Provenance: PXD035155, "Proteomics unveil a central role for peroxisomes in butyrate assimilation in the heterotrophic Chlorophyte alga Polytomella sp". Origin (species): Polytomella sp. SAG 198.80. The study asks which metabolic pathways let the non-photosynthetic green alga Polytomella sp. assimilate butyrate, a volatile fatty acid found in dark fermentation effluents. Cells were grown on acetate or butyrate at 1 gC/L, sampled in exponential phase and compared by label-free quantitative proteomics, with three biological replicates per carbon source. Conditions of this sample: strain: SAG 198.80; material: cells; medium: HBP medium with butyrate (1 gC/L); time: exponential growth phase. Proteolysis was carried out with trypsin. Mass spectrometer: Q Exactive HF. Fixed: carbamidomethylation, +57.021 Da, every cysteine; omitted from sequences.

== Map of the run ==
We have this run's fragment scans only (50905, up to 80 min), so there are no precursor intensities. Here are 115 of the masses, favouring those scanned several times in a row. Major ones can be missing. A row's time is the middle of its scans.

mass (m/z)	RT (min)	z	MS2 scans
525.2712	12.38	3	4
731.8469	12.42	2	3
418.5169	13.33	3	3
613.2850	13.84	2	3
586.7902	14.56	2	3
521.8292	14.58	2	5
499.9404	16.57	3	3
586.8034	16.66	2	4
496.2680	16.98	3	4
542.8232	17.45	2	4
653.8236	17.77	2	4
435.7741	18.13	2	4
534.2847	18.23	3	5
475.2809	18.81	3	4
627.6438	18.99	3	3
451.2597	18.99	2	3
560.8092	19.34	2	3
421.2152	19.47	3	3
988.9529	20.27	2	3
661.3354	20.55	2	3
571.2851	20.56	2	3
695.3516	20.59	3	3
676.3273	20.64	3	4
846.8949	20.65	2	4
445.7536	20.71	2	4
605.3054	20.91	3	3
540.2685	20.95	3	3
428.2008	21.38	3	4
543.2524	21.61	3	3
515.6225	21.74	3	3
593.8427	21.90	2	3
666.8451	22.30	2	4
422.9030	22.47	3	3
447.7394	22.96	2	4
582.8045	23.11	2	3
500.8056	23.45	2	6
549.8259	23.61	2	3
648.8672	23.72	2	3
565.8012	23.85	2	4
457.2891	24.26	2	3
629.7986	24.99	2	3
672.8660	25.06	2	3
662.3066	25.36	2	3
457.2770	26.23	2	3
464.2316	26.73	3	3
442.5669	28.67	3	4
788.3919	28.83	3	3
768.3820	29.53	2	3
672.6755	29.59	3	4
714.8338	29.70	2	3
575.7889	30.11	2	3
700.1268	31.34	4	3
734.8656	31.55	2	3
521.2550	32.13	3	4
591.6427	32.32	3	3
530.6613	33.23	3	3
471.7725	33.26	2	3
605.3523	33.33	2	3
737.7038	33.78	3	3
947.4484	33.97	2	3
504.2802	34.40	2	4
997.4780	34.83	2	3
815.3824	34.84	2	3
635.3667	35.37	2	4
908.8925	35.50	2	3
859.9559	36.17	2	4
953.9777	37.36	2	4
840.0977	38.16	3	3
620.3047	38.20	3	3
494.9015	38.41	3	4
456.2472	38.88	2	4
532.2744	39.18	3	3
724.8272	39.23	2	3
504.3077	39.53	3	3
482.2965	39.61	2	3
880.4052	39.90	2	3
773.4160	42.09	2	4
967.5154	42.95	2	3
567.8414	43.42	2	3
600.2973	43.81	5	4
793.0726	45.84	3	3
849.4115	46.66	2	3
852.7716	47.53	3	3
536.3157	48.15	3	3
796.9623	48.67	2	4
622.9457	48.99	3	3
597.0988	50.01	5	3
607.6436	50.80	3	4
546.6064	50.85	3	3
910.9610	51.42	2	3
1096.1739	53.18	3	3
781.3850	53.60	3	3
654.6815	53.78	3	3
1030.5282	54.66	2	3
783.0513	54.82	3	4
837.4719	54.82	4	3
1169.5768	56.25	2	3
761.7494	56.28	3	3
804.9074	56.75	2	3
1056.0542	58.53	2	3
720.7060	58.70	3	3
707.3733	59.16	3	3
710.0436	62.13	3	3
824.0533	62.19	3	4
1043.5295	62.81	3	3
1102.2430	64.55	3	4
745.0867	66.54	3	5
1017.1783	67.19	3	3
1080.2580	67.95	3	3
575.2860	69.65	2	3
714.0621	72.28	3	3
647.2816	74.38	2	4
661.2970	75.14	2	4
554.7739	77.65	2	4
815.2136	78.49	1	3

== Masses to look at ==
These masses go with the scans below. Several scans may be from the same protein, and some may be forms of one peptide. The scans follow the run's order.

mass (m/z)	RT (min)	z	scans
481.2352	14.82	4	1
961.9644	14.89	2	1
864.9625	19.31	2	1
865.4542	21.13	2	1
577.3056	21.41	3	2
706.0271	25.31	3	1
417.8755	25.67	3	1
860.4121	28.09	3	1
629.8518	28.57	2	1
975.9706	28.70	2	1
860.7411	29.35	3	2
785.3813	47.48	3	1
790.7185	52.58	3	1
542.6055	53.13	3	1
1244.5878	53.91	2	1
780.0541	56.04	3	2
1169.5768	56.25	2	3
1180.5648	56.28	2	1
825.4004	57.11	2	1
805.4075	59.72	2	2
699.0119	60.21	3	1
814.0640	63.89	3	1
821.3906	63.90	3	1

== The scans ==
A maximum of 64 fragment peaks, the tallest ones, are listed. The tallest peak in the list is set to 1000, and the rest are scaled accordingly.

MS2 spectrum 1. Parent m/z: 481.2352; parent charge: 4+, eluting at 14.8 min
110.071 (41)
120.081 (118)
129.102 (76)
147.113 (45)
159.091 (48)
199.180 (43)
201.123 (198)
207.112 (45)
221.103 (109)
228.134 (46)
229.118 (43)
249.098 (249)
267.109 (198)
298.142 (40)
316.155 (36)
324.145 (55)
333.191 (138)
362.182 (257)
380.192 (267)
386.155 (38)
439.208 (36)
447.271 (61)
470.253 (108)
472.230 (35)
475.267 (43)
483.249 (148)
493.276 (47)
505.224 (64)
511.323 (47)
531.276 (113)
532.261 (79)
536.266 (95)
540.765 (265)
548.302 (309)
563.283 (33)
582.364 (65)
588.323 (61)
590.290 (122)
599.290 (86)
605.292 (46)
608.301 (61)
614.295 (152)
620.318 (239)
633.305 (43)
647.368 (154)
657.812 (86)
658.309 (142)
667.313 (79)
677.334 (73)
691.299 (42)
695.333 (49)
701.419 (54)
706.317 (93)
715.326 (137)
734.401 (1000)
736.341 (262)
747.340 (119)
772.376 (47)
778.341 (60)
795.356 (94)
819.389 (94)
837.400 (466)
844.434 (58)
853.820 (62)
ID: EHLIDSFDKTHEHWK [99%]
Fragment assignments:
immonium H 110.07
immonium F 120.08
y1-H2O 129.10
y1 147.11
immonium W 159.09
internal-ID-CO 201.12
internal-ID 229.12
b2-H2O 249.10
b2 267.11
internal-HW 324.15
y2 333.19
b3-H2O 362.18
b3 380.19
y3 470.25
b4-H2O 475.27
y7^2 483.25
b4 493.28
y8^2 540.77
b5-H2O 590.29
y4 599.29
y9-H2O^2 605.29
b5 608.30
y9^2 614.30
y10^2 657.81
b6 695.33
y11-H2O^2 706.32
y11^2 715.33
y5 736.34
y6-H2O 819.39
y6 837.40

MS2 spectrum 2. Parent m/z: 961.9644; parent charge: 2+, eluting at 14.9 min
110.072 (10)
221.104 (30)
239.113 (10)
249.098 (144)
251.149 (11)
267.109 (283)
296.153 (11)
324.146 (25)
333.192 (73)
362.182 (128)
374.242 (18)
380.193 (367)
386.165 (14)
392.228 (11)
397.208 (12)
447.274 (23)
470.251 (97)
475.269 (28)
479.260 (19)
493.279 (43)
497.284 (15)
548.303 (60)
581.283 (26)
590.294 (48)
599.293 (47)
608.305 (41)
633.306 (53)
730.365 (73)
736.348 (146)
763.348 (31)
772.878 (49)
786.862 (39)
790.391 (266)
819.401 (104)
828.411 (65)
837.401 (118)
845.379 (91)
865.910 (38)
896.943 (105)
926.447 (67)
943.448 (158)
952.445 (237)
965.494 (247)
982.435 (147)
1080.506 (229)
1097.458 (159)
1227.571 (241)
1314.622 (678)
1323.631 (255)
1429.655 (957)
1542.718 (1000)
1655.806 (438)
ID: EHLIDSFDKTHEHWK picked at isotope +1 [99%]
Fragment assignments:
immonium H 110.07
a2 239.11
b2-H2O 249.10
internal-HL 251.15
b2 267.11
internal-HW 324.15
y2 333.19
b3-H2O 362.18
b3 380.19
y3 470.25
b4-H2O 475.27
internal-HLID 479.26
b4 493.28
y4-H2O 581.28
b5-H2O 590.29
y4 599.29
b5 608.31
y5 736.35
b13-NH3^2 786.86
y13^2 828.41
y6 837.40
y14^2 896.94
y7 965.49
y10 1314.62
b11 1323.63
y11 1429.66
y13 1655.81

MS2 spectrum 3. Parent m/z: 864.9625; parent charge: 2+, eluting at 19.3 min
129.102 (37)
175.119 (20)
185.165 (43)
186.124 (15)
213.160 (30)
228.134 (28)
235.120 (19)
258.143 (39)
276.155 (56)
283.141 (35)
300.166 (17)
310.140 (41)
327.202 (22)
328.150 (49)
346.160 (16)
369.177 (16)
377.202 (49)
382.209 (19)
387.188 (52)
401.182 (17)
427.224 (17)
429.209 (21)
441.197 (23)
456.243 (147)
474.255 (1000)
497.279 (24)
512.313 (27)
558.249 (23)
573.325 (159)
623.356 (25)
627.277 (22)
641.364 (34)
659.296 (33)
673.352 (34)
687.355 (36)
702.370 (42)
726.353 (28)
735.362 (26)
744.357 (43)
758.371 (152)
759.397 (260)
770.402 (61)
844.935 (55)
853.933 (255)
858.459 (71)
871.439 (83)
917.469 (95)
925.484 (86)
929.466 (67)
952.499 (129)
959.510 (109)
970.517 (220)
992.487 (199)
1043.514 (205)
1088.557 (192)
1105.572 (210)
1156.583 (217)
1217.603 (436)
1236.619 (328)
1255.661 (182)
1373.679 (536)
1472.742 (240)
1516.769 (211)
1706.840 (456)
ID: IVNGKEETVWVPTEK [99%]
Fragment assignments:
y1-H2O 129.10
a2 185.17
internal-GK 186.12
b2 213.16
y2-H2O 258.14
y2 276.16
internal-NGK 300.17
internal-PTE-H2O 310.14
b3 327.20
internal-PTE 328.15
internal-KEE-H2O 369.18
y3 377.20
internal-KEE 387.19
b8-H2O^2 427.22
internal-NGKE 429.21
y4-H2O 456.24
y4 474.26
b5 512.31
y5 573.33
b6-H2O 623.36
b6 641.36
y11^2 673.35
y6 759.40
b7 770.40
y7 858.46
b8 871.44
b9-H2O 952.50
y8 959.51
b9 970.52
y9 1088.56
b10 1156.58
y10 1217.60
b11 1255.66
y13 1516.77

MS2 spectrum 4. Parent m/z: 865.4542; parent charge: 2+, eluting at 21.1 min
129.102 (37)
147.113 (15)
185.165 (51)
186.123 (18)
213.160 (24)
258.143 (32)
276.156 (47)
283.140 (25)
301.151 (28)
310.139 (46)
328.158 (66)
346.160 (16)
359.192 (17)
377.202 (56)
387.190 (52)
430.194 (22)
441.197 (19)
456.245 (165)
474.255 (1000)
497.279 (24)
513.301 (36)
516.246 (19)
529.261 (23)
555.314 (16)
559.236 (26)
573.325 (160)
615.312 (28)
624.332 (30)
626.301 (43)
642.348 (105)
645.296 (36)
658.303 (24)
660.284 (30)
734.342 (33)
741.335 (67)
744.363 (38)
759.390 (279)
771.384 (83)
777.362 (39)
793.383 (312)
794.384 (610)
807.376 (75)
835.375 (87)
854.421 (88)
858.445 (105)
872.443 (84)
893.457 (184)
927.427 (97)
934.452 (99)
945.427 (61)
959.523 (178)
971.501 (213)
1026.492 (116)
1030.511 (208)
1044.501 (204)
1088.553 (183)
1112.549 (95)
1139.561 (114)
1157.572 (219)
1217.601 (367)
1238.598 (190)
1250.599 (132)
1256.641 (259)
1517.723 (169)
Relative to scan 3, this peptide measures about 0.98 Da heavier. Recurring here: scan 3's y2, y3, y4, y5, y6, y8, y9 and y10. Shifted by that mass: scan 3's b5 to 513.30, b6 to 642.35, b7 to 771.38, b9 to 971.50, b10 to 1157.57.
ID: IVN(+0.98)GKEETVWVPTEK [98%]
Fragment assignments:
y1-H2O 129.10
y1 147.11
a2 185.17
internal-GK 186.12
b2 213.16
y2-H2O 258.14
y2 276.16
internal-N(+0.98)GK 301.15
y3-H2O 359.19
y3 377.20
internal-N(+0.98)GKE 430.19
y4-H2O 456.25
y4 474.26
b5 513.30
internal-ETVW 516.25
y5-H2O 555.31
y5 573.33
b6-H2O 624.33
b6 642.35
y6 759.39
b7 771.38
b8-H2O 854.42
b8 872.44
y8 959.52
b9 971.50
y9 1088.55
b10-H2O 1139.56
b10 1157.57
y10 1217.60
b11 1256.64
y13 1517.72

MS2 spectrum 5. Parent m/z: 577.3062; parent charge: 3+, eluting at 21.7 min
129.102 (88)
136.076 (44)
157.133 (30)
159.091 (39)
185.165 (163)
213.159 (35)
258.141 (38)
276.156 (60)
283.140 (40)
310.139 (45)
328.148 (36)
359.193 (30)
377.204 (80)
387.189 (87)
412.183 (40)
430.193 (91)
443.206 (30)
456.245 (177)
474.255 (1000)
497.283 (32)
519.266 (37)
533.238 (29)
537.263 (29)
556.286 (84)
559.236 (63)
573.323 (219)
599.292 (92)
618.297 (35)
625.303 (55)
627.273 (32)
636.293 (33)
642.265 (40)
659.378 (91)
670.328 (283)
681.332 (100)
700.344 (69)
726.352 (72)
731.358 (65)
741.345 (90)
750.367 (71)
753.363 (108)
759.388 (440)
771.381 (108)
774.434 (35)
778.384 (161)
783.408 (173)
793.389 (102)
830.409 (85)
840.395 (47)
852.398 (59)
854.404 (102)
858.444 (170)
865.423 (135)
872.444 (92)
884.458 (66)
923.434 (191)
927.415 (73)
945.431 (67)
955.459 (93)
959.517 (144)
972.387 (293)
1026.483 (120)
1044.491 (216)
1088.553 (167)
Same neutral mass as scan 4, at another charge. The peaks in common include that scan's b7, b8, y2, y3, y4, y5, y8 and y9.
ID: IVN(+0.98)GKEETVWVPTEK [95%]
Fragment assignments:
y1-H2O 129.10
immonium W 159.09
a2 185.17
b2 213.16
y2-H2O 258.14
y2 276.16
internal-PTE-H2O 310.14
internal-PTE 328.15
y3-H2O 359.19
y3 377.20
internal-KEE 387.19
internal-N(+0.98)GKE 430.19
y4-H2O 456.25
y4 474.26
y5 573.32
y13-H2O^2 750.37
b7-H2O 753.36
y13^2 759.39
b7 771.38
b14-H2O^2 783.41
b8 872.44
y8 959.52
y9 1088.55

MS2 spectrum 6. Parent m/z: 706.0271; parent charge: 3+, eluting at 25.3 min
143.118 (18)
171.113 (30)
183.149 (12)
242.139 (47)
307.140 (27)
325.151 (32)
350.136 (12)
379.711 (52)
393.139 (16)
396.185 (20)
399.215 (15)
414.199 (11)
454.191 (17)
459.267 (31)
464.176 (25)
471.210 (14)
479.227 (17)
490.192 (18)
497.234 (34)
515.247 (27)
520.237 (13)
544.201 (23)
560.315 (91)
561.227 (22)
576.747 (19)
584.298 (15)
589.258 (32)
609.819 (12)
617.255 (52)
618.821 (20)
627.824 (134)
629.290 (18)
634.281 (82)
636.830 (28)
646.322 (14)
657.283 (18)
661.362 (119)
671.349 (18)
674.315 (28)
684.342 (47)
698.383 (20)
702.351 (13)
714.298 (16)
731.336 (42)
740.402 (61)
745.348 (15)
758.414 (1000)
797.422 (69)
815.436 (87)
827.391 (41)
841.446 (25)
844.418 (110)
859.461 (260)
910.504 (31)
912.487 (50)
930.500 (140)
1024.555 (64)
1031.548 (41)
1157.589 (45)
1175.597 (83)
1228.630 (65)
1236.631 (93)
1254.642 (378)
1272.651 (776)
ID: AVAYDNPIPGSTATPTTGNLR [99%]
Fragment assignments:
a2 143.12
b2 171.11
internal-AYD 350.14
y7^2 379.71
internal-YDN 393.14
internal-PGSTA 414.20
y4 459.27
internal-AYDN 464.18
internal-YDNP 490.19
internal-PGSTAT 515.25
b5 520.24
y5 560.32
b6-NH3 617.26
y13-H2O^2 627.82
b6 634.28
y13^2 636.83
y6 661.36
b7 731.34
y7-H2O 740.40
y7 758.41
b8-NH3 827.39
y8-H2O 841.45
b8 844.42
y8 859.46
y9-H2O 912.49
y9 930.50
y10 1031.55
y12-H2O 1157.59
y12 1175.60
y13-H2O 1254.64
y13 1272.65

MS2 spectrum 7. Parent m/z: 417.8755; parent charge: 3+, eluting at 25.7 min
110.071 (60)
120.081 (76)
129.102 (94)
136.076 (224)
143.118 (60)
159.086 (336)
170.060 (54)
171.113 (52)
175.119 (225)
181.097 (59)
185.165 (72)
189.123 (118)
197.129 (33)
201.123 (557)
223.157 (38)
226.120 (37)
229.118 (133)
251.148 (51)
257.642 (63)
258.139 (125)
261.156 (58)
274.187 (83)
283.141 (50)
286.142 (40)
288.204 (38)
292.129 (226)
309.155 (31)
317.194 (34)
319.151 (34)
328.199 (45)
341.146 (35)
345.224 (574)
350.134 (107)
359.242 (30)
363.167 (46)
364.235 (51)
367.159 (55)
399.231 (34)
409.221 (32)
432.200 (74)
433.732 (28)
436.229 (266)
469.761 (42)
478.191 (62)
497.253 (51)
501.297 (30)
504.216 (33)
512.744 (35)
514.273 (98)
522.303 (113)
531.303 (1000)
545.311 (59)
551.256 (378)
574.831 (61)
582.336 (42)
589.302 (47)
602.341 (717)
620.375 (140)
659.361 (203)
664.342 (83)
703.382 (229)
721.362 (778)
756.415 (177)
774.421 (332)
ID: DAYQATAWAVR [99%]
Fragment assignments:
immonium Y 136.08
internal-AV-CO 143.12
internal-AV 171.11
y1 175.12
y4-NH3^2 257.64
y2 274.19
internal-YQ 292.13
y3-NH3 328.20
y3 345.22
b3 350.13
internal-AYQ 363.17
b4 478.19
y4-NH3 514.27
y4 531.30
y5 602.34
y6 703.38
y7-H2O 756.42
y7 774.42

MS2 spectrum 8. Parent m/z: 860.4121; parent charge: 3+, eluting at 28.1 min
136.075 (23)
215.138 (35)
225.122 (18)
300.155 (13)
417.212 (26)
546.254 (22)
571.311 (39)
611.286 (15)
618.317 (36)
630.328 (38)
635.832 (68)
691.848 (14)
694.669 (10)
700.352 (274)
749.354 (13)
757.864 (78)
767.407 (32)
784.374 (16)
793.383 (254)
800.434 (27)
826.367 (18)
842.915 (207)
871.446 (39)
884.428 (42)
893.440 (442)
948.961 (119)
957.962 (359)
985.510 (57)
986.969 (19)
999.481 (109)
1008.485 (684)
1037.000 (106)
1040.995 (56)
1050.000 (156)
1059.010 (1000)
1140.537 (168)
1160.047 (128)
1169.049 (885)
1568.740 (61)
ID: ELGYTTETVADEERNAGLGNGGLGR [99%]
Fragment assignments:
immonium Y 136.08
a2 215.14
b2-H2O 225.12
b3 300.16
b5-H2O 546.25
y12^2 571.31
y7 630.33
y13^2 635.83
y14^2 700.35
y15-NH3^2 749.35
y15^2 757.86
y16-H2O^2 784.37
y16^2 793.38
y9 800.43
y17^2 842.92
y18-H2O^2 884.43
y18^2 893.44
y19-H2O^2 948.96
y19^2 957.96
y11 985.51
y20-H2O^2 999.48
y20^2 1008.49
y21-H2O^2 1050.00
y21^2 1059.01
y22^2 1140.54
y23-H2O^2 1160.05
y23^2 1169.05
y16-NH3 1568.74

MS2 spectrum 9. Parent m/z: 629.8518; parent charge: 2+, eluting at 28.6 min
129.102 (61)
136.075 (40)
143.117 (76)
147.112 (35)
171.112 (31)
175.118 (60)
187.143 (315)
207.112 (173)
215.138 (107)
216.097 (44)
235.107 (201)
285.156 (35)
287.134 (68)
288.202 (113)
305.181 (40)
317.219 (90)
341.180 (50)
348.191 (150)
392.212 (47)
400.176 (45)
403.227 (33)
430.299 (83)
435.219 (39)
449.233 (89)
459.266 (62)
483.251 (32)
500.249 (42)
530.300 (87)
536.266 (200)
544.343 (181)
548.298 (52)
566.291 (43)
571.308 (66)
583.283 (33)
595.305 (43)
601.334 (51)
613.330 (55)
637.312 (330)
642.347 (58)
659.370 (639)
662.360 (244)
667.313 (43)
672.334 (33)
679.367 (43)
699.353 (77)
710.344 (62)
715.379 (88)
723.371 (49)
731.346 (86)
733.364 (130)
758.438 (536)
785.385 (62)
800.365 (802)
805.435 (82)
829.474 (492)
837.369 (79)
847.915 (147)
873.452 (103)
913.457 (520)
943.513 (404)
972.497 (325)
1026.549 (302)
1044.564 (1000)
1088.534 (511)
ID: TLTNAVN(+0.98)NLGLK [95%]
Fragment assignments:
y1-H2O 129.10
internal-AV-CO 143.12
y1 147.11
internal-AV 171.11
a2 187.14
b2 215.14
internal-TN 216.10
internal-NAV 285.16
internal-TNA 287.13
y3 317.22
y4 430.30
b5-H2O 483.25
y5 544.34
y6-NH3 642.35
y6 659.37
y7 758.44
y8 829.47
y9 943.51
y10-H2O 1026.55
y10 1044.56

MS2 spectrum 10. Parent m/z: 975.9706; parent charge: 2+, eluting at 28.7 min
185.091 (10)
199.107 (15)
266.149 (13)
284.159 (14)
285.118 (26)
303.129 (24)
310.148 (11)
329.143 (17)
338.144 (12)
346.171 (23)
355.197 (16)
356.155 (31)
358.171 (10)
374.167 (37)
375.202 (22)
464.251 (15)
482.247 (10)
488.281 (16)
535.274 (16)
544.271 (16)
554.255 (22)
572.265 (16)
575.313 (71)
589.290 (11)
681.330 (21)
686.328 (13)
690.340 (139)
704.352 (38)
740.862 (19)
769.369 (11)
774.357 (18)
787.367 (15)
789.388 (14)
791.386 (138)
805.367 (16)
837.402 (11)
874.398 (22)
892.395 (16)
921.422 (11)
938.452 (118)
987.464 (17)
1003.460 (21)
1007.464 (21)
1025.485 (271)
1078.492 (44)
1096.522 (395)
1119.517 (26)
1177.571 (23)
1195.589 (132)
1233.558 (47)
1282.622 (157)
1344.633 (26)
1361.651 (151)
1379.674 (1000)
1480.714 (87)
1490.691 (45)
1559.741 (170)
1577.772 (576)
ID: ASSGAPTPSVASFSESLNNK [99%]
Fragment assignments:
internal-PS 185.09
internal-PT 199.11
internal-PSV-H2O 266.15
internal-PSV 284.16
b4-H2O 285.12
b4 303.13
a5 346.17
internal-PSVA 355.20
b5-H2O 356.16
y3-NH3 358.17
b5 374.17
y4 488.28
a7 544.27
b7-H2O 554.26
b7 572.27
y5 575.31
y11-H2O^2 589.29
y13-H2O^2 681.33
y13^2 690.34
y6 704.35
y14^2 740.86
y7-NH3 774.36
y15^2 789.39
y7 791.39
b10-H2O 837.40
y8-NH3 921.42
y8 938.45
y9 1025.49
y10 1096.52
y11-H2O 1177.57
y11 1195.59
y12 1282.62
y13-H2O 1361.65
y13 1379.67
y14 1480.71
y15 1577.77

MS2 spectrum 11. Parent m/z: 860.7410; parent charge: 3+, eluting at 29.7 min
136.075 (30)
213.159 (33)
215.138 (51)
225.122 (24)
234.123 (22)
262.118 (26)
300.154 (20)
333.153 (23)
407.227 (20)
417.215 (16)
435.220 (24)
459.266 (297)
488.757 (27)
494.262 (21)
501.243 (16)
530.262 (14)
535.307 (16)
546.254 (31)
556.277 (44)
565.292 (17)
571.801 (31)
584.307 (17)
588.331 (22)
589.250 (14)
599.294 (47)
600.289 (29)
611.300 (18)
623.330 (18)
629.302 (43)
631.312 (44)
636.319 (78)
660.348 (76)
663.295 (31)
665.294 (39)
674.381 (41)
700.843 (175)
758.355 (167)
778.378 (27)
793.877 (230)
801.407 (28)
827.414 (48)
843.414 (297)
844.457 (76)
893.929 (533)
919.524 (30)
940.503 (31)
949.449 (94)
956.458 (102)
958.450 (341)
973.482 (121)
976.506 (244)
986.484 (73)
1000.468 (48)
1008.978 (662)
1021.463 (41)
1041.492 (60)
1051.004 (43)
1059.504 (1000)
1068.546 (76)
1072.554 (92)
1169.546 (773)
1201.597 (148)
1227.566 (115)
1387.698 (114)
Against scan 8, the neutral mass is about 0.99 Da heavier. Shared peaks include scan 8's b3. Shifted by that mass, divided by the ion's charge: that scan's y7 to 631.31, y9 to 801.41, y11 to 986.48, y12^2 to 571.80, y13^2 to 636.32.
ID: ELGYTTETVADEERNAGLGN(+0.98)GGLGR [95%]
Fragment assignments:
immonium Y 136.08
a2 215.14
b2-H2O 225.12
b3 300.15
internal-LGYT 435.22
y5 459.27
b5-H2O 546.25
y12^2 571.80
y7 631.31
y13^2 636.32
y14^2 700.84
y15^2 758.36
y16^2 793.88
y9 801.41
y17^2 843.41
y18^2 893.93
y19-H2O^2 949.45
y19^2 958.45
y11 986.48
y20-NH3^2 1000.47
y20^2 1008.98
y21-NH3^2 1051.00
y21^2 1059.50
y23^2 1169.55

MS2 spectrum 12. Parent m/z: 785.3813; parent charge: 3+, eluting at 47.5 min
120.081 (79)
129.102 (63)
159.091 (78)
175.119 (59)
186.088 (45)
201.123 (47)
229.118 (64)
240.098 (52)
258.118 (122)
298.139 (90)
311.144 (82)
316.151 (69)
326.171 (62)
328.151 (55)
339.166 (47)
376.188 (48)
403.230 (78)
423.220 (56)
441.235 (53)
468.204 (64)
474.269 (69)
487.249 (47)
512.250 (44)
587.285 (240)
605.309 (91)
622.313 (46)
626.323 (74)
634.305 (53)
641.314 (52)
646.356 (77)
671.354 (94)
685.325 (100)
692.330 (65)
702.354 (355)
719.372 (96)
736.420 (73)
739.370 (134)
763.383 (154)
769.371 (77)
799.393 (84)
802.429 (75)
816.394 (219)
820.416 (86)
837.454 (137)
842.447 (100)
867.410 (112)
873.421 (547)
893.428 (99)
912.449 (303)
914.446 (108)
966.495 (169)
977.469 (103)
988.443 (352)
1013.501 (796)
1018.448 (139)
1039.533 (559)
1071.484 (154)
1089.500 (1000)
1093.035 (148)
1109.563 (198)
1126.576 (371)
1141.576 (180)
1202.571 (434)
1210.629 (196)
ID: GQQVEVPDIWLTDGNPW(+15.99)EVR [75%]; alternatively something else [25%]
Fragment assignments:
immonium W 159.09
y1 175.12
b2 186.09
internal-VE-CO 201.12
internal-VE 229.12
internal-EVP 326.17
y3 403.23
internal-PDIW 512.25
y4-H2O 587.29
y4 605.31
b6 641.31
y5-NH3 685.33
y5 702.35
y6 816.39
y7 873.42
b9 966.50
y8 988.44
y9-H2O 1071.48
y9 1089.50
y10 1202.57

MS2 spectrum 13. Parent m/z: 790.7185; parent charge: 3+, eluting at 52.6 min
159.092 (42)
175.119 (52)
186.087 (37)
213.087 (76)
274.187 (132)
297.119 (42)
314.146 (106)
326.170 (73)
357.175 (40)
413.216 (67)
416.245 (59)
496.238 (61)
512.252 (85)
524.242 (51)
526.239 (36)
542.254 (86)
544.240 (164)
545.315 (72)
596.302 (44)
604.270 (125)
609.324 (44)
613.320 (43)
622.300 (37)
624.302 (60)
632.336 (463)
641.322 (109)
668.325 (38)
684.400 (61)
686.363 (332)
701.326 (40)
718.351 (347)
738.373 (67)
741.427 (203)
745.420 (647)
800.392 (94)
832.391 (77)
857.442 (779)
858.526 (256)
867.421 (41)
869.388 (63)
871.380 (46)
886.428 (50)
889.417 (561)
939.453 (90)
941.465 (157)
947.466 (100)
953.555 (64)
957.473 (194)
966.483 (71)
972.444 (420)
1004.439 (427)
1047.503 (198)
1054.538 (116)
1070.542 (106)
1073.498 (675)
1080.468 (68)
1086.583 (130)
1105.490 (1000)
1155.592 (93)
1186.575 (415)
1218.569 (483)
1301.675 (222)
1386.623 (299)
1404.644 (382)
ID: GQQVEVPDIWLTDGNPW(+31.99)EVR [85%]; alternatively something else [15%]
Fragment assignments:
immonium W 159.09
y1 175.12
b2 186.09
internal-PD 213.09
y2 274.19
b3-NH3 297.12
b3 314.15
internal-EVP 326.17
internal-QVE 357.18
b4 413.22
internal-PDIW 512.25
b5-H2O 524.24
b5 542.25
y9-H2O^2 544.24
y4-NH3 604.27
b6-NH3 624.30
b6 641.32
y5-NH3 701.33
y5 718.35
b7 738.37
y6 832.39
y7 889.42
b9 966.48
y8 1004.44
y9 1105.49
y10 1218.57
y11-H2O 1386.62
y11 1404.64

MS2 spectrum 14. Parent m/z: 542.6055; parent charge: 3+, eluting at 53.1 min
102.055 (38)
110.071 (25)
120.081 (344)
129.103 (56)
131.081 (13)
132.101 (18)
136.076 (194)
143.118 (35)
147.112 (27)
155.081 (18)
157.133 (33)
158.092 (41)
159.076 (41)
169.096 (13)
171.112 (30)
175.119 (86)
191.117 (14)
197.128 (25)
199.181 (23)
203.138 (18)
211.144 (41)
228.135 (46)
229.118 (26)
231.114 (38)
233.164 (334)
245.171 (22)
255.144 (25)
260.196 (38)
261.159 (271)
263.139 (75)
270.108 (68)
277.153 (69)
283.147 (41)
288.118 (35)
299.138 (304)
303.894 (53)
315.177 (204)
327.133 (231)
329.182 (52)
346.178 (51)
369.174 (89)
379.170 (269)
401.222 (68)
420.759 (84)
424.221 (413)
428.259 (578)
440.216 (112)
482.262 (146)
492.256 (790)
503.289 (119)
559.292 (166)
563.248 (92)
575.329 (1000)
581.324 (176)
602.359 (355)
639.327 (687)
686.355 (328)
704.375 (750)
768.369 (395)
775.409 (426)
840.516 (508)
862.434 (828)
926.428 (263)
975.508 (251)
ID: FIYYLSAEFLM(+15.99)GR [99%]
Fragment assignments:
immonium E 102.06
immonium F 120.08
immonium Y 136.08
y1-NH3 158.09
y1 175.12
a2 233.16
b2 261.16
internal-SAE-H2O 270.11
internal-SAE 288.12
y3-CH4SO 315.18
y3 379.17
b3 424.22
y4-CH4SO 428.26
internal-IYY 440.22
y4 492.26
y5-CH4SO 575.33
y5 639.33
y6 768.37
y7-CH4SO 775.41
y8-CH4SO 862.43
y8 926.43

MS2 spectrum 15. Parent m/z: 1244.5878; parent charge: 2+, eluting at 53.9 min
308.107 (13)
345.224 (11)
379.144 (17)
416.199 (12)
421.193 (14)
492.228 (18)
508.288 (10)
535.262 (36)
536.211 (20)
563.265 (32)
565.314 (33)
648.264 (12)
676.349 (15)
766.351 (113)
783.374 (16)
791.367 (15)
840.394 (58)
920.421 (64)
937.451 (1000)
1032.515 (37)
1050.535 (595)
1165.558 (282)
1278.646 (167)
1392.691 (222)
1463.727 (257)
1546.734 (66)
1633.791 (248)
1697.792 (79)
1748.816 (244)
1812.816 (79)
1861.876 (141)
ID: LAACFLDSM(+15.99)ANLDLPGW(+31.99)GYGIR [90%]
Fragment assignments:
internal-CF 308.11
y3 345.22
internal-ACF 379.14
b4 416.20
internal-CFL 421.19
internal-ACFL 492.23
y4 508.29
b5 563.27
y5 565.31
b6 676.35
y6-NH3 766.35
y6 783.37
b7 791.37
y7 840.39
y8-NH3 920.42
y8 937.45
y9 1050.54
y10 1165.56
y11 1278.65
y12 1392.69
y13 1463.73
y15-CH4SO 1633.79
y15 1697.79
y16-CH4SO 1748.82
y16 1812.82

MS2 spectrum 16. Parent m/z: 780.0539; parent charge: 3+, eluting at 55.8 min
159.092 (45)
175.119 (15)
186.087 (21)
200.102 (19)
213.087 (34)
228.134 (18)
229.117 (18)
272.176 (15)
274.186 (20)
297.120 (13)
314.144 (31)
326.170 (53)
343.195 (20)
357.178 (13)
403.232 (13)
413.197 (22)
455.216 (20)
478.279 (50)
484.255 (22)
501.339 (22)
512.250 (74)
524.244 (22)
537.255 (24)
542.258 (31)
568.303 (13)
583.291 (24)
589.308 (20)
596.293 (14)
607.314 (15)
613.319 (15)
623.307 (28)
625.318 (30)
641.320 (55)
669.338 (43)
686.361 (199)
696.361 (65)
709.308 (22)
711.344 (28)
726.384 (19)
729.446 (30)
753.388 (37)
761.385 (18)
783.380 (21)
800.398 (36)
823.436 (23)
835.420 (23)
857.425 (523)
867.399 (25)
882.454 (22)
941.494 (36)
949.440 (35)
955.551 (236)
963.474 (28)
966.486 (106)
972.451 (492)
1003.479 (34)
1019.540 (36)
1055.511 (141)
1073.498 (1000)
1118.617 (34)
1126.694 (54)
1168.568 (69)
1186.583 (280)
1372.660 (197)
Against scan 13, the neutral mass is about 31.99 Da lighter. Recurring here: scan 13's b2, b3, b5, b6, b9, y1 and y2. Shifted by that mass: scan 13's y5 to 686.36, y6 to 800.40, y7 to 857.43, y8 to 972.45, y9 to 1073.50.
ID: GQQVEVPDIWLTDGNPWEVR [99%]
Fragment assignments:
immonium W 159.09
y1 175.12
b2 186.09
internal-PD 213.09
internal-QV 228.13
internal-VE 229.12
y2 274.19
b3-NH3 297.12
b3 314.14
internal-EVP 326.17
internal-QVE 357.18
y3 403.23
internal-PDIW 512.25
b5-H2O 524.24
y9^2 537.26
b5 542.26
y4 589.31
b6-H2O 623.31
b6 641.32
y5-NH3 669.34
y5 686.36
internal-PDIWLT 726.38
y6-NH3 783.38
y6 800.40
y7 857.43
y16^2 963.47
b9 966.49
y8 972.45
y9 1073.50
y10-H2O 1168.57
y10 1186.58
y11 1372.66

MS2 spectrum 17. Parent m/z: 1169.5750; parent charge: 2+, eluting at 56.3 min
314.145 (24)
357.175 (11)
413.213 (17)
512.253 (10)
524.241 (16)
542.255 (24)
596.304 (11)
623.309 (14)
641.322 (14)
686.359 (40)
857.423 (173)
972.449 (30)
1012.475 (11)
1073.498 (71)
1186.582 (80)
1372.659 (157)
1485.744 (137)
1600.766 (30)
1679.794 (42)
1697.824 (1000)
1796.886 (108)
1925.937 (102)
Same neutral mass as scan 16, in a different charge state and at about the same time. The peaks in common include scan 16's b5, b6, y5, y7, y8, y9, y10 and y11.
ID: GQQVEVPDIWLTDGNPWEVR [99%]
Fragment assignments:
b3 314.15
internal-QVE 357.18
b4 413.21
internal-PDIW 512.25
b5-H2O 524.24
b5 542.26
b6-H2O 623.31
b6 641.32
y5 686.36
y7 857.42
y8 972.45
y9 1073.50
y10 1186.58
y11 1372.66
y12 1485.74
y13 1600.77
y14 1697.82
y15 1796.89
y16 1925.94

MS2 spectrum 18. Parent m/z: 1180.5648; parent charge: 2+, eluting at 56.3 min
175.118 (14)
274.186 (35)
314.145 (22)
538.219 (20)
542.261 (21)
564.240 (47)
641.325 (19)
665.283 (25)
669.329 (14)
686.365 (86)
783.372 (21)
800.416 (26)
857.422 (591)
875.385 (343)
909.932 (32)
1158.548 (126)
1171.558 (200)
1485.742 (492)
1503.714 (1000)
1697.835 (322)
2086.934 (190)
ID: GQQVEVPDIWLTDGNPWEVR + a sodium ion in place of a proton (+21.982 Da) (site open) [40%]; alternatively something else [60%]
Fragment assignments:
y1 175.12
y2 274.19
b3 314.15
b5 564.24
y5-NH3 669.33
y5 686.37
y6-NH3 783.37
y6 800.42
y7 857.42
b8 875.39
parent-H2O^2 1171.56
y12 1485.74
b13 1503.71
y14 1697.84
b18 2086.93

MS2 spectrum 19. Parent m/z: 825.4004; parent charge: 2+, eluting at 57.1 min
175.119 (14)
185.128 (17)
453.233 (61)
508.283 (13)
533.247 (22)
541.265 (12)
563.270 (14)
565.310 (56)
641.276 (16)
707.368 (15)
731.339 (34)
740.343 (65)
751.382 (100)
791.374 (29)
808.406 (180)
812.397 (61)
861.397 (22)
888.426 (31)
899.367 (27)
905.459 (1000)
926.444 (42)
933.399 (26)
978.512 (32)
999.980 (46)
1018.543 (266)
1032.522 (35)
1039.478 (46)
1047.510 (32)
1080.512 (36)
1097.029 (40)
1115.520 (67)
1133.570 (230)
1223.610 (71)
ID: SMANLDLPGWGYGIR [90%]
Fragment assignments:
y1 175.12
y8^2 453.23
y4 508.28
y5 565.31
y13-H2O^2 707.37
y6 751.38
y7-NH3 791.37
y7 808.41
y8-NH3 888.43
y8 905.46
y9 1018.54
y10 1133.57

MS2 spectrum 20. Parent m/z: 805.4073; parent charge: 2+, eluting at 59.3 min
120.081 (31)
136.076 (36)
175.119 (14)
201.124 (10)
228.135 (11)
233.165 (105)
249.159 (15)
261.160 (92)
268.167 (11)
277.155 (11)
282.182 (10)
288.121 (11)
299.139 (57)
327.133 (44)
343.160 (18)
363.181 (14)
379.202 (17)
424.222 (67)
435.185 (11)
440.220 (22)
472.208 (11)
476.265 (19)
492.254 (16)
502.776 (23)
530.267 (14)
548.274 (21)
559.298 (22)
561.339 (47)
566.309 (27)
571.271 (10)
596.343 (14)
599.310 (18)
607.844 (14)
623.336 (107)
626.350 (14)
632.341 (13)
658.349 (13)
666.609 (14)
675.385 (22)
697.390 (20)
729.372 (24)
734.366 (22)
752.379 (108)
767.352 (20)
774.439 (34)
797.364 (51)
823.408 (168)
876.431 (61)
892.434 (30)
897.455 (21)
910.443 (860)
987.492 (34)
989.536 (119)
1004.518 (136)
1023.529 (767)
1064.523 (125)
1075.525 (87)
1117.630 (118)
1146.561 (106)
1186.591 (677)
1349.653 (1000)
Compared with scan 14, the neutral mass is about 15.99 Da lighter. Recurring here: scan 14's b2, b3 and y1. Moved by the same mass: that scan's y3 to 363.18, y4 to 476.27, y5 to 623.34, y6 to 752.38, y8 to 910.44.
ID: FIYYLSAEFLMGR [99%]
Fragment assignments:
immonium F 120.08
immonium Y 136.08
y1 175.12
internal-LS 201.12
a2 233.17
internal-IY-CO 249.16
b2 261.16
internal-IY 277.16
internal-SAE 288.12
internal-YY-CO 299.14
internal-YY 327.13
y3 363.18
b3 424.22
internal-SAEF 435.19
internal-IYY 440.22
y4 476.27
y5 623.34
y6-H2O 734.37
y6 752.38
y7 823.41
y8-H2O 892.43
y8 910.44
b8 987.49
y9 1023.53
y10 1186.59
y11 1349.65

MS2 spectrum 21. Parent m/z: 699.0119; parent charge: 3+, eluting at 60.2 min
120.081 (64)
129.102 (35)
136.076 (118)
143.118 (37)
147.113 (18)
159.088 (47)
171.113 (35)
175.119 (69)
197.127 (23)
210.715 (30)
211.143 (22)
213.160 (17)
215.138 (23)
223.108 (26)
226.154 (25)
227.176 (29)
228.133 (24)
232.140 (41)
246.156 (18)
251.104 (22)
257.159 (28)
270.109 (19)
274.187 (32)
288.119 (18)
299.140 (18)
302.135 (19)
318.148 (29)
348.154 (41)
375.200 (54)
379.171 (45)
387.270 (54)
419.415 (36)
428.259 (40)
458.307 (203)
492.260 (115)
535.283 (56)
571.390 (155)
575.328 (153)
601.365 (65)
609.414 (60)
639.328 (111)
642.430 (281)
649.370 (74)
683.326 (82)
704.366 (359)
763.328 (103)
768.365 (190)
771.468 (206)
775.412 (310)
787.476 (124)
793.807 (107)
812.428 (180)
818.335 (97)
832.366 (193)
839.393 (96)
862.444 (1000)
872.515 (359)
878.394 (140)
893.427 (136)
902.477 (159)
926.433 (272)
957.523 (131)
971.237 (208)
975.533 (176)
Relative to scan 14, this peptide measures about 469.22 Da heavier. The peaks in common include that scan's y1, y3, y4, y5, y6 and y8. Moved by the same mass: scan 14's b3 to 893.43 (b7 here).
ID: EDPKFIYYLSAEFLM(+15.99)GR [99%]
Fragment assignments:
immonium F 120.08
immonium Y 136.08
y1 175.12
y2 232.14
y3 379.17
y4-CH4SO 428.26
y4 492.26
y5-CH4SO 575.33
y5 639.33
y11^2 683.33
y6-CH4SO 704.37
y6 768.37
y7 839.39
b7 893.43
y8 926.43

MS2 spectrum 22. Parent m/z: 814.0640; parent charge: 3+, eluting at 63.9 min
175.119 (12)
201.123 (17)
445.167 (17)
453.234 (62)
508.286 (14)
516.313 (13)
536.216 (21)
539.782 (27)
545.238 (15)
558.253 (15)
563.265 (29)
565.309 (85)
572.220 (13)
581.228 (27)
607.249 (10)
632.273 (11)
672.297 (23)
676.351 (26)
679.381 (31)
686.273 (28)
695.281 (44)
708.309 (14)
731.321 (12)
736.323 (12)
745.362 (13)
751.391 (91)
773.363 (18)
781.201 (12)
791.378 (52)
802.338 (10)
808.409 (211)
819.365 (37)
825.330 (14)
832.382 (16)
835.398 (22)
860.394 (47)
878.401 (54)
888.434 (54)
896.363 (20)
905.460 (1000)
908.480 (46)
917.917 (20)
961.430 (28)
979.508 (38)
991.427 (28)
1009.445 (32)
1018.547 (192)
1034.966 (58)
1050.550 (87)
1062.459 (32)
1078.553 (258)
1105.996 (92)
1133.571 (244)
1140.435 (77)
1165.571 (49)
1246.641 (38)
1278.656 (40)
Compared with scan 19, this peptide measures about 790.38 Da heavier. Recurring here: that scan's y4, y5, y6, y7, y8, y8^2, y9 and y10.
ID: LAACFLDSMANLDLPGWGYGIR [99%]
Fragment assignments:
y1 175.12
y8^2 453.23
y4 508.29
internal-CFLD 536.22
b5 563.27
y5 565.31
b6 676.35
y6 751.39
b7-H2O 773.36
b7 791.38
y7 808.41
b8-H2O 860.39
b8 878.40
y8-NH3 888.43
y8 905.46
b9-H2O 991.43
b9 1009.45
y9 1018.55
y10 1133.57
y11 1246.64

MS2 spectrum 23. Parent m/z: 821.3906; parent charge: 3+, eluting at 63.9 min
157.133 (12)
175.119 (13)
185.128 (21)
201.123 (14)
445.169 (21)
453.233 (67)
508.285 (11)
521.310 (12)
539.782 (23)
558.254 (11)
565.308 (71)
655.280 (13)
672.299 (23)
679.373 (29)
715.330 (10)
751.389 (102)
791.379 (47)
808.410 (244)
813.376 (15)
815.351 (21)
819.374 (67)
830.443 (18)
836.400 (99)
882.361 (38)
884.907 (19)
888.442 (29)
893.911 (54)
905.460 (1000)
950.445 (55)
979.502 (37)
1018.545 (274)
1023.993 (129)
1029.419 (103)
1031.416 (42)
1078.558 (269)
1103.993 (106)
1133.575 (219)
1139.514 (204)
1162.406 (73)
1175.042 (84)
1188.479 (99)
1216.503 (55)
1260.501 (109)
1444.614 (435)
Compared with scan 22, this peptide measures about 21.98 Da heavier. Recurring here: scan 22's y4, y5, y6, y7, y8, y8^2, y9 and y10. Moved by the same mass: that scan's b9 to 1031.42.
ID: LAACFLDSMANLDLPGWGYGIR with a sodium ion in place of a proton (+21.982 Da) (unlocalised) [90%]
Fragment assignments:
a2 157.13
y1 175.12
b2 185.13
y8^2 453.23
y4 508.29
y5 565.31
y6 751.39
y7-NH3 791.38
y7 808.41
y16-H2O^2 884.91
y8-NH3 888.44
y16^2 893.91
y8 905.46
y17^2 950.45
y9 1018.55
y18^2 1023.99
b9 1031.42
y19^2 1103.99
y10 1133.58
y20^2 1139.51
y21^2 1175.04
b11 1216.50
b13 1444.61

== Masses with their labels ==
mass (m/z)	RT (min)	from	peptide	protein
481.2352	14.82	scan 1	EHLIDSFDKTHEHWK	Alpha-1,4 glucan phosphorylase (A0A7S0V133)
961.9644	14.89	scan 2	EHLIDSFDKTHEHWK picked at isotope +1	Alpha-1,4 glucan phosphorylase (A0A7S0V133)
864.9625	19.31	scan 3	IVNGKEETVWVPTEK	Alpha-1,4 glucan phosphorylase (A0A7S0V133)
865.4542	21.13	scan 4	IVN(+0.98)GKEETVWVPTEK	Alpha-1,4 glucan phosphorylase (A0A7S0V133)
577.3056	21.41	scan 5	IVN(+0.98)GKEETVWVPTEK	Alpha-1,4 glucan phosphorylase (A0A7S0V133)
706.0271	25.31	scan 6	AVAYDNPIPGSTATPTTGNLR	Alpha-1,4 glucan phosphorylase (A0A7S0V133)
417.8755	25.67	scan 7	DAYQATAWAVR	Alpha-1,4 glucan phosphorylase (A0A7S0V133)
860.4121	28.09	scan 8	ELGYTTETVADEERNAGLGNGGLGR	Alpha-1,4 glucan phosphorylase (A0A7S0V133)
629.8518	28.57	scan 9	TLTNAVN(+0.98)NLGLK	Alpha-1,4 glucan phosphorylase (A0A7S0V133)
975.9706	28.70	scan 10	ASSGAPTPSVASFSESLNNK	Alpha-1,4 glucan phosphorylase (A0A7S0V133)
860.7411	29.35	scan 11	ELGYTTETVADEERNAGLGN(+0.98)GGLGR	Alpha-1,4 glucan phosphorylase (A0A7S0V133)
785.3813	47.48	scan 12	GQQVEVPDIWLTDGNPW(+15.99)EVR (uncertain)	Alpha-1,4 glucan phosphorylase (A0A7S0V133), if the peptide is right
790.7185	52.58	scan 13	GQQVEVPDIWLTDGNPW(+31.99)EVR	Alpha-1,4 glucan phosphorylase (A0A7S0V133)
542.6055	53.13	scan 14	FIYYLSAEFLM(+15.99)GR	Alpha-1,4 glucan phosphorylase (A0A7S0V133)
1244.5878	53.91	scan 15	LAACFLDSM(+15.99)ANLDLPGW(+31.99)GYGIR	Alpha-1,4 glucan phosphorylase (A0A7S0V133)
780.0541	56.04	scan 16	GQQVEVPDIWLTDGNPWEVR	Alpha-1,4 glucan phosphorylase (A0A7S0V133)
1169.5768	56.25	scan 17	GQQVEVPDIWLTDGNPWEVR	Alpha-1,4 glucan phosphorylase (A0A7S0V133)
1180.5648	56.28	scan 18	GQQVEVPDIWLTDGNPWEVR and a sodium ion in place of a proton (+21.982 Da), position not fixed by the fragments (only a guess)	Alpha-1,4 glucan phosphorylase (A0A7S0V133), if the peptide is right
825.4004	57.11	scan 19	SMANLDLPGWGYGIR	Alpha-1,4 glucan phosphorylase (A0A7S0V133)
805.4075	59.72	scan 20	FIYYLSAEFLMGR	Alpha-1,4 glucan phosphorylase (A0A7S0V133)
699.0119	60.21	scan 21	EDPKFIYYLSAEFLM(+15.99)GR	Alpha-1,4 glucan phosphorylase (A0A7S0V133)
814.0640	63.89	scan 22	LAACFLDSMANLDLPGWGYGIR	Alpha-1,4 glucan phosphorylase (A0A7S0V133)
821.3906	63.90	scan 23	LAACFLDSMANLDLPGWGYGIR and a sodium ion in place of a proton (+21.982 Da), position not fixed by the fragments	Alpha-1,4 glucan phosphorylase (A0A7S0V133)

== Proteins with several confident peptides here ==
- Scans 1, 2, 3, 4, 5, 6, 7, 8, 9, 10, 11, 13, 14, 15, 16, 17, 19, 20, 21, 22 and 23: 12 peptides of Alpha-1,4 glucan phosphorylase (PPAR00522_LOCUS10682, A0A7S0V133, Polytomella parva). These scans cover residues 50-69, 84-109, 111-139, 148-194, 208-227, 245-259 and 262-282 of its 879 residues. Scans 12 and 18 may belong here too.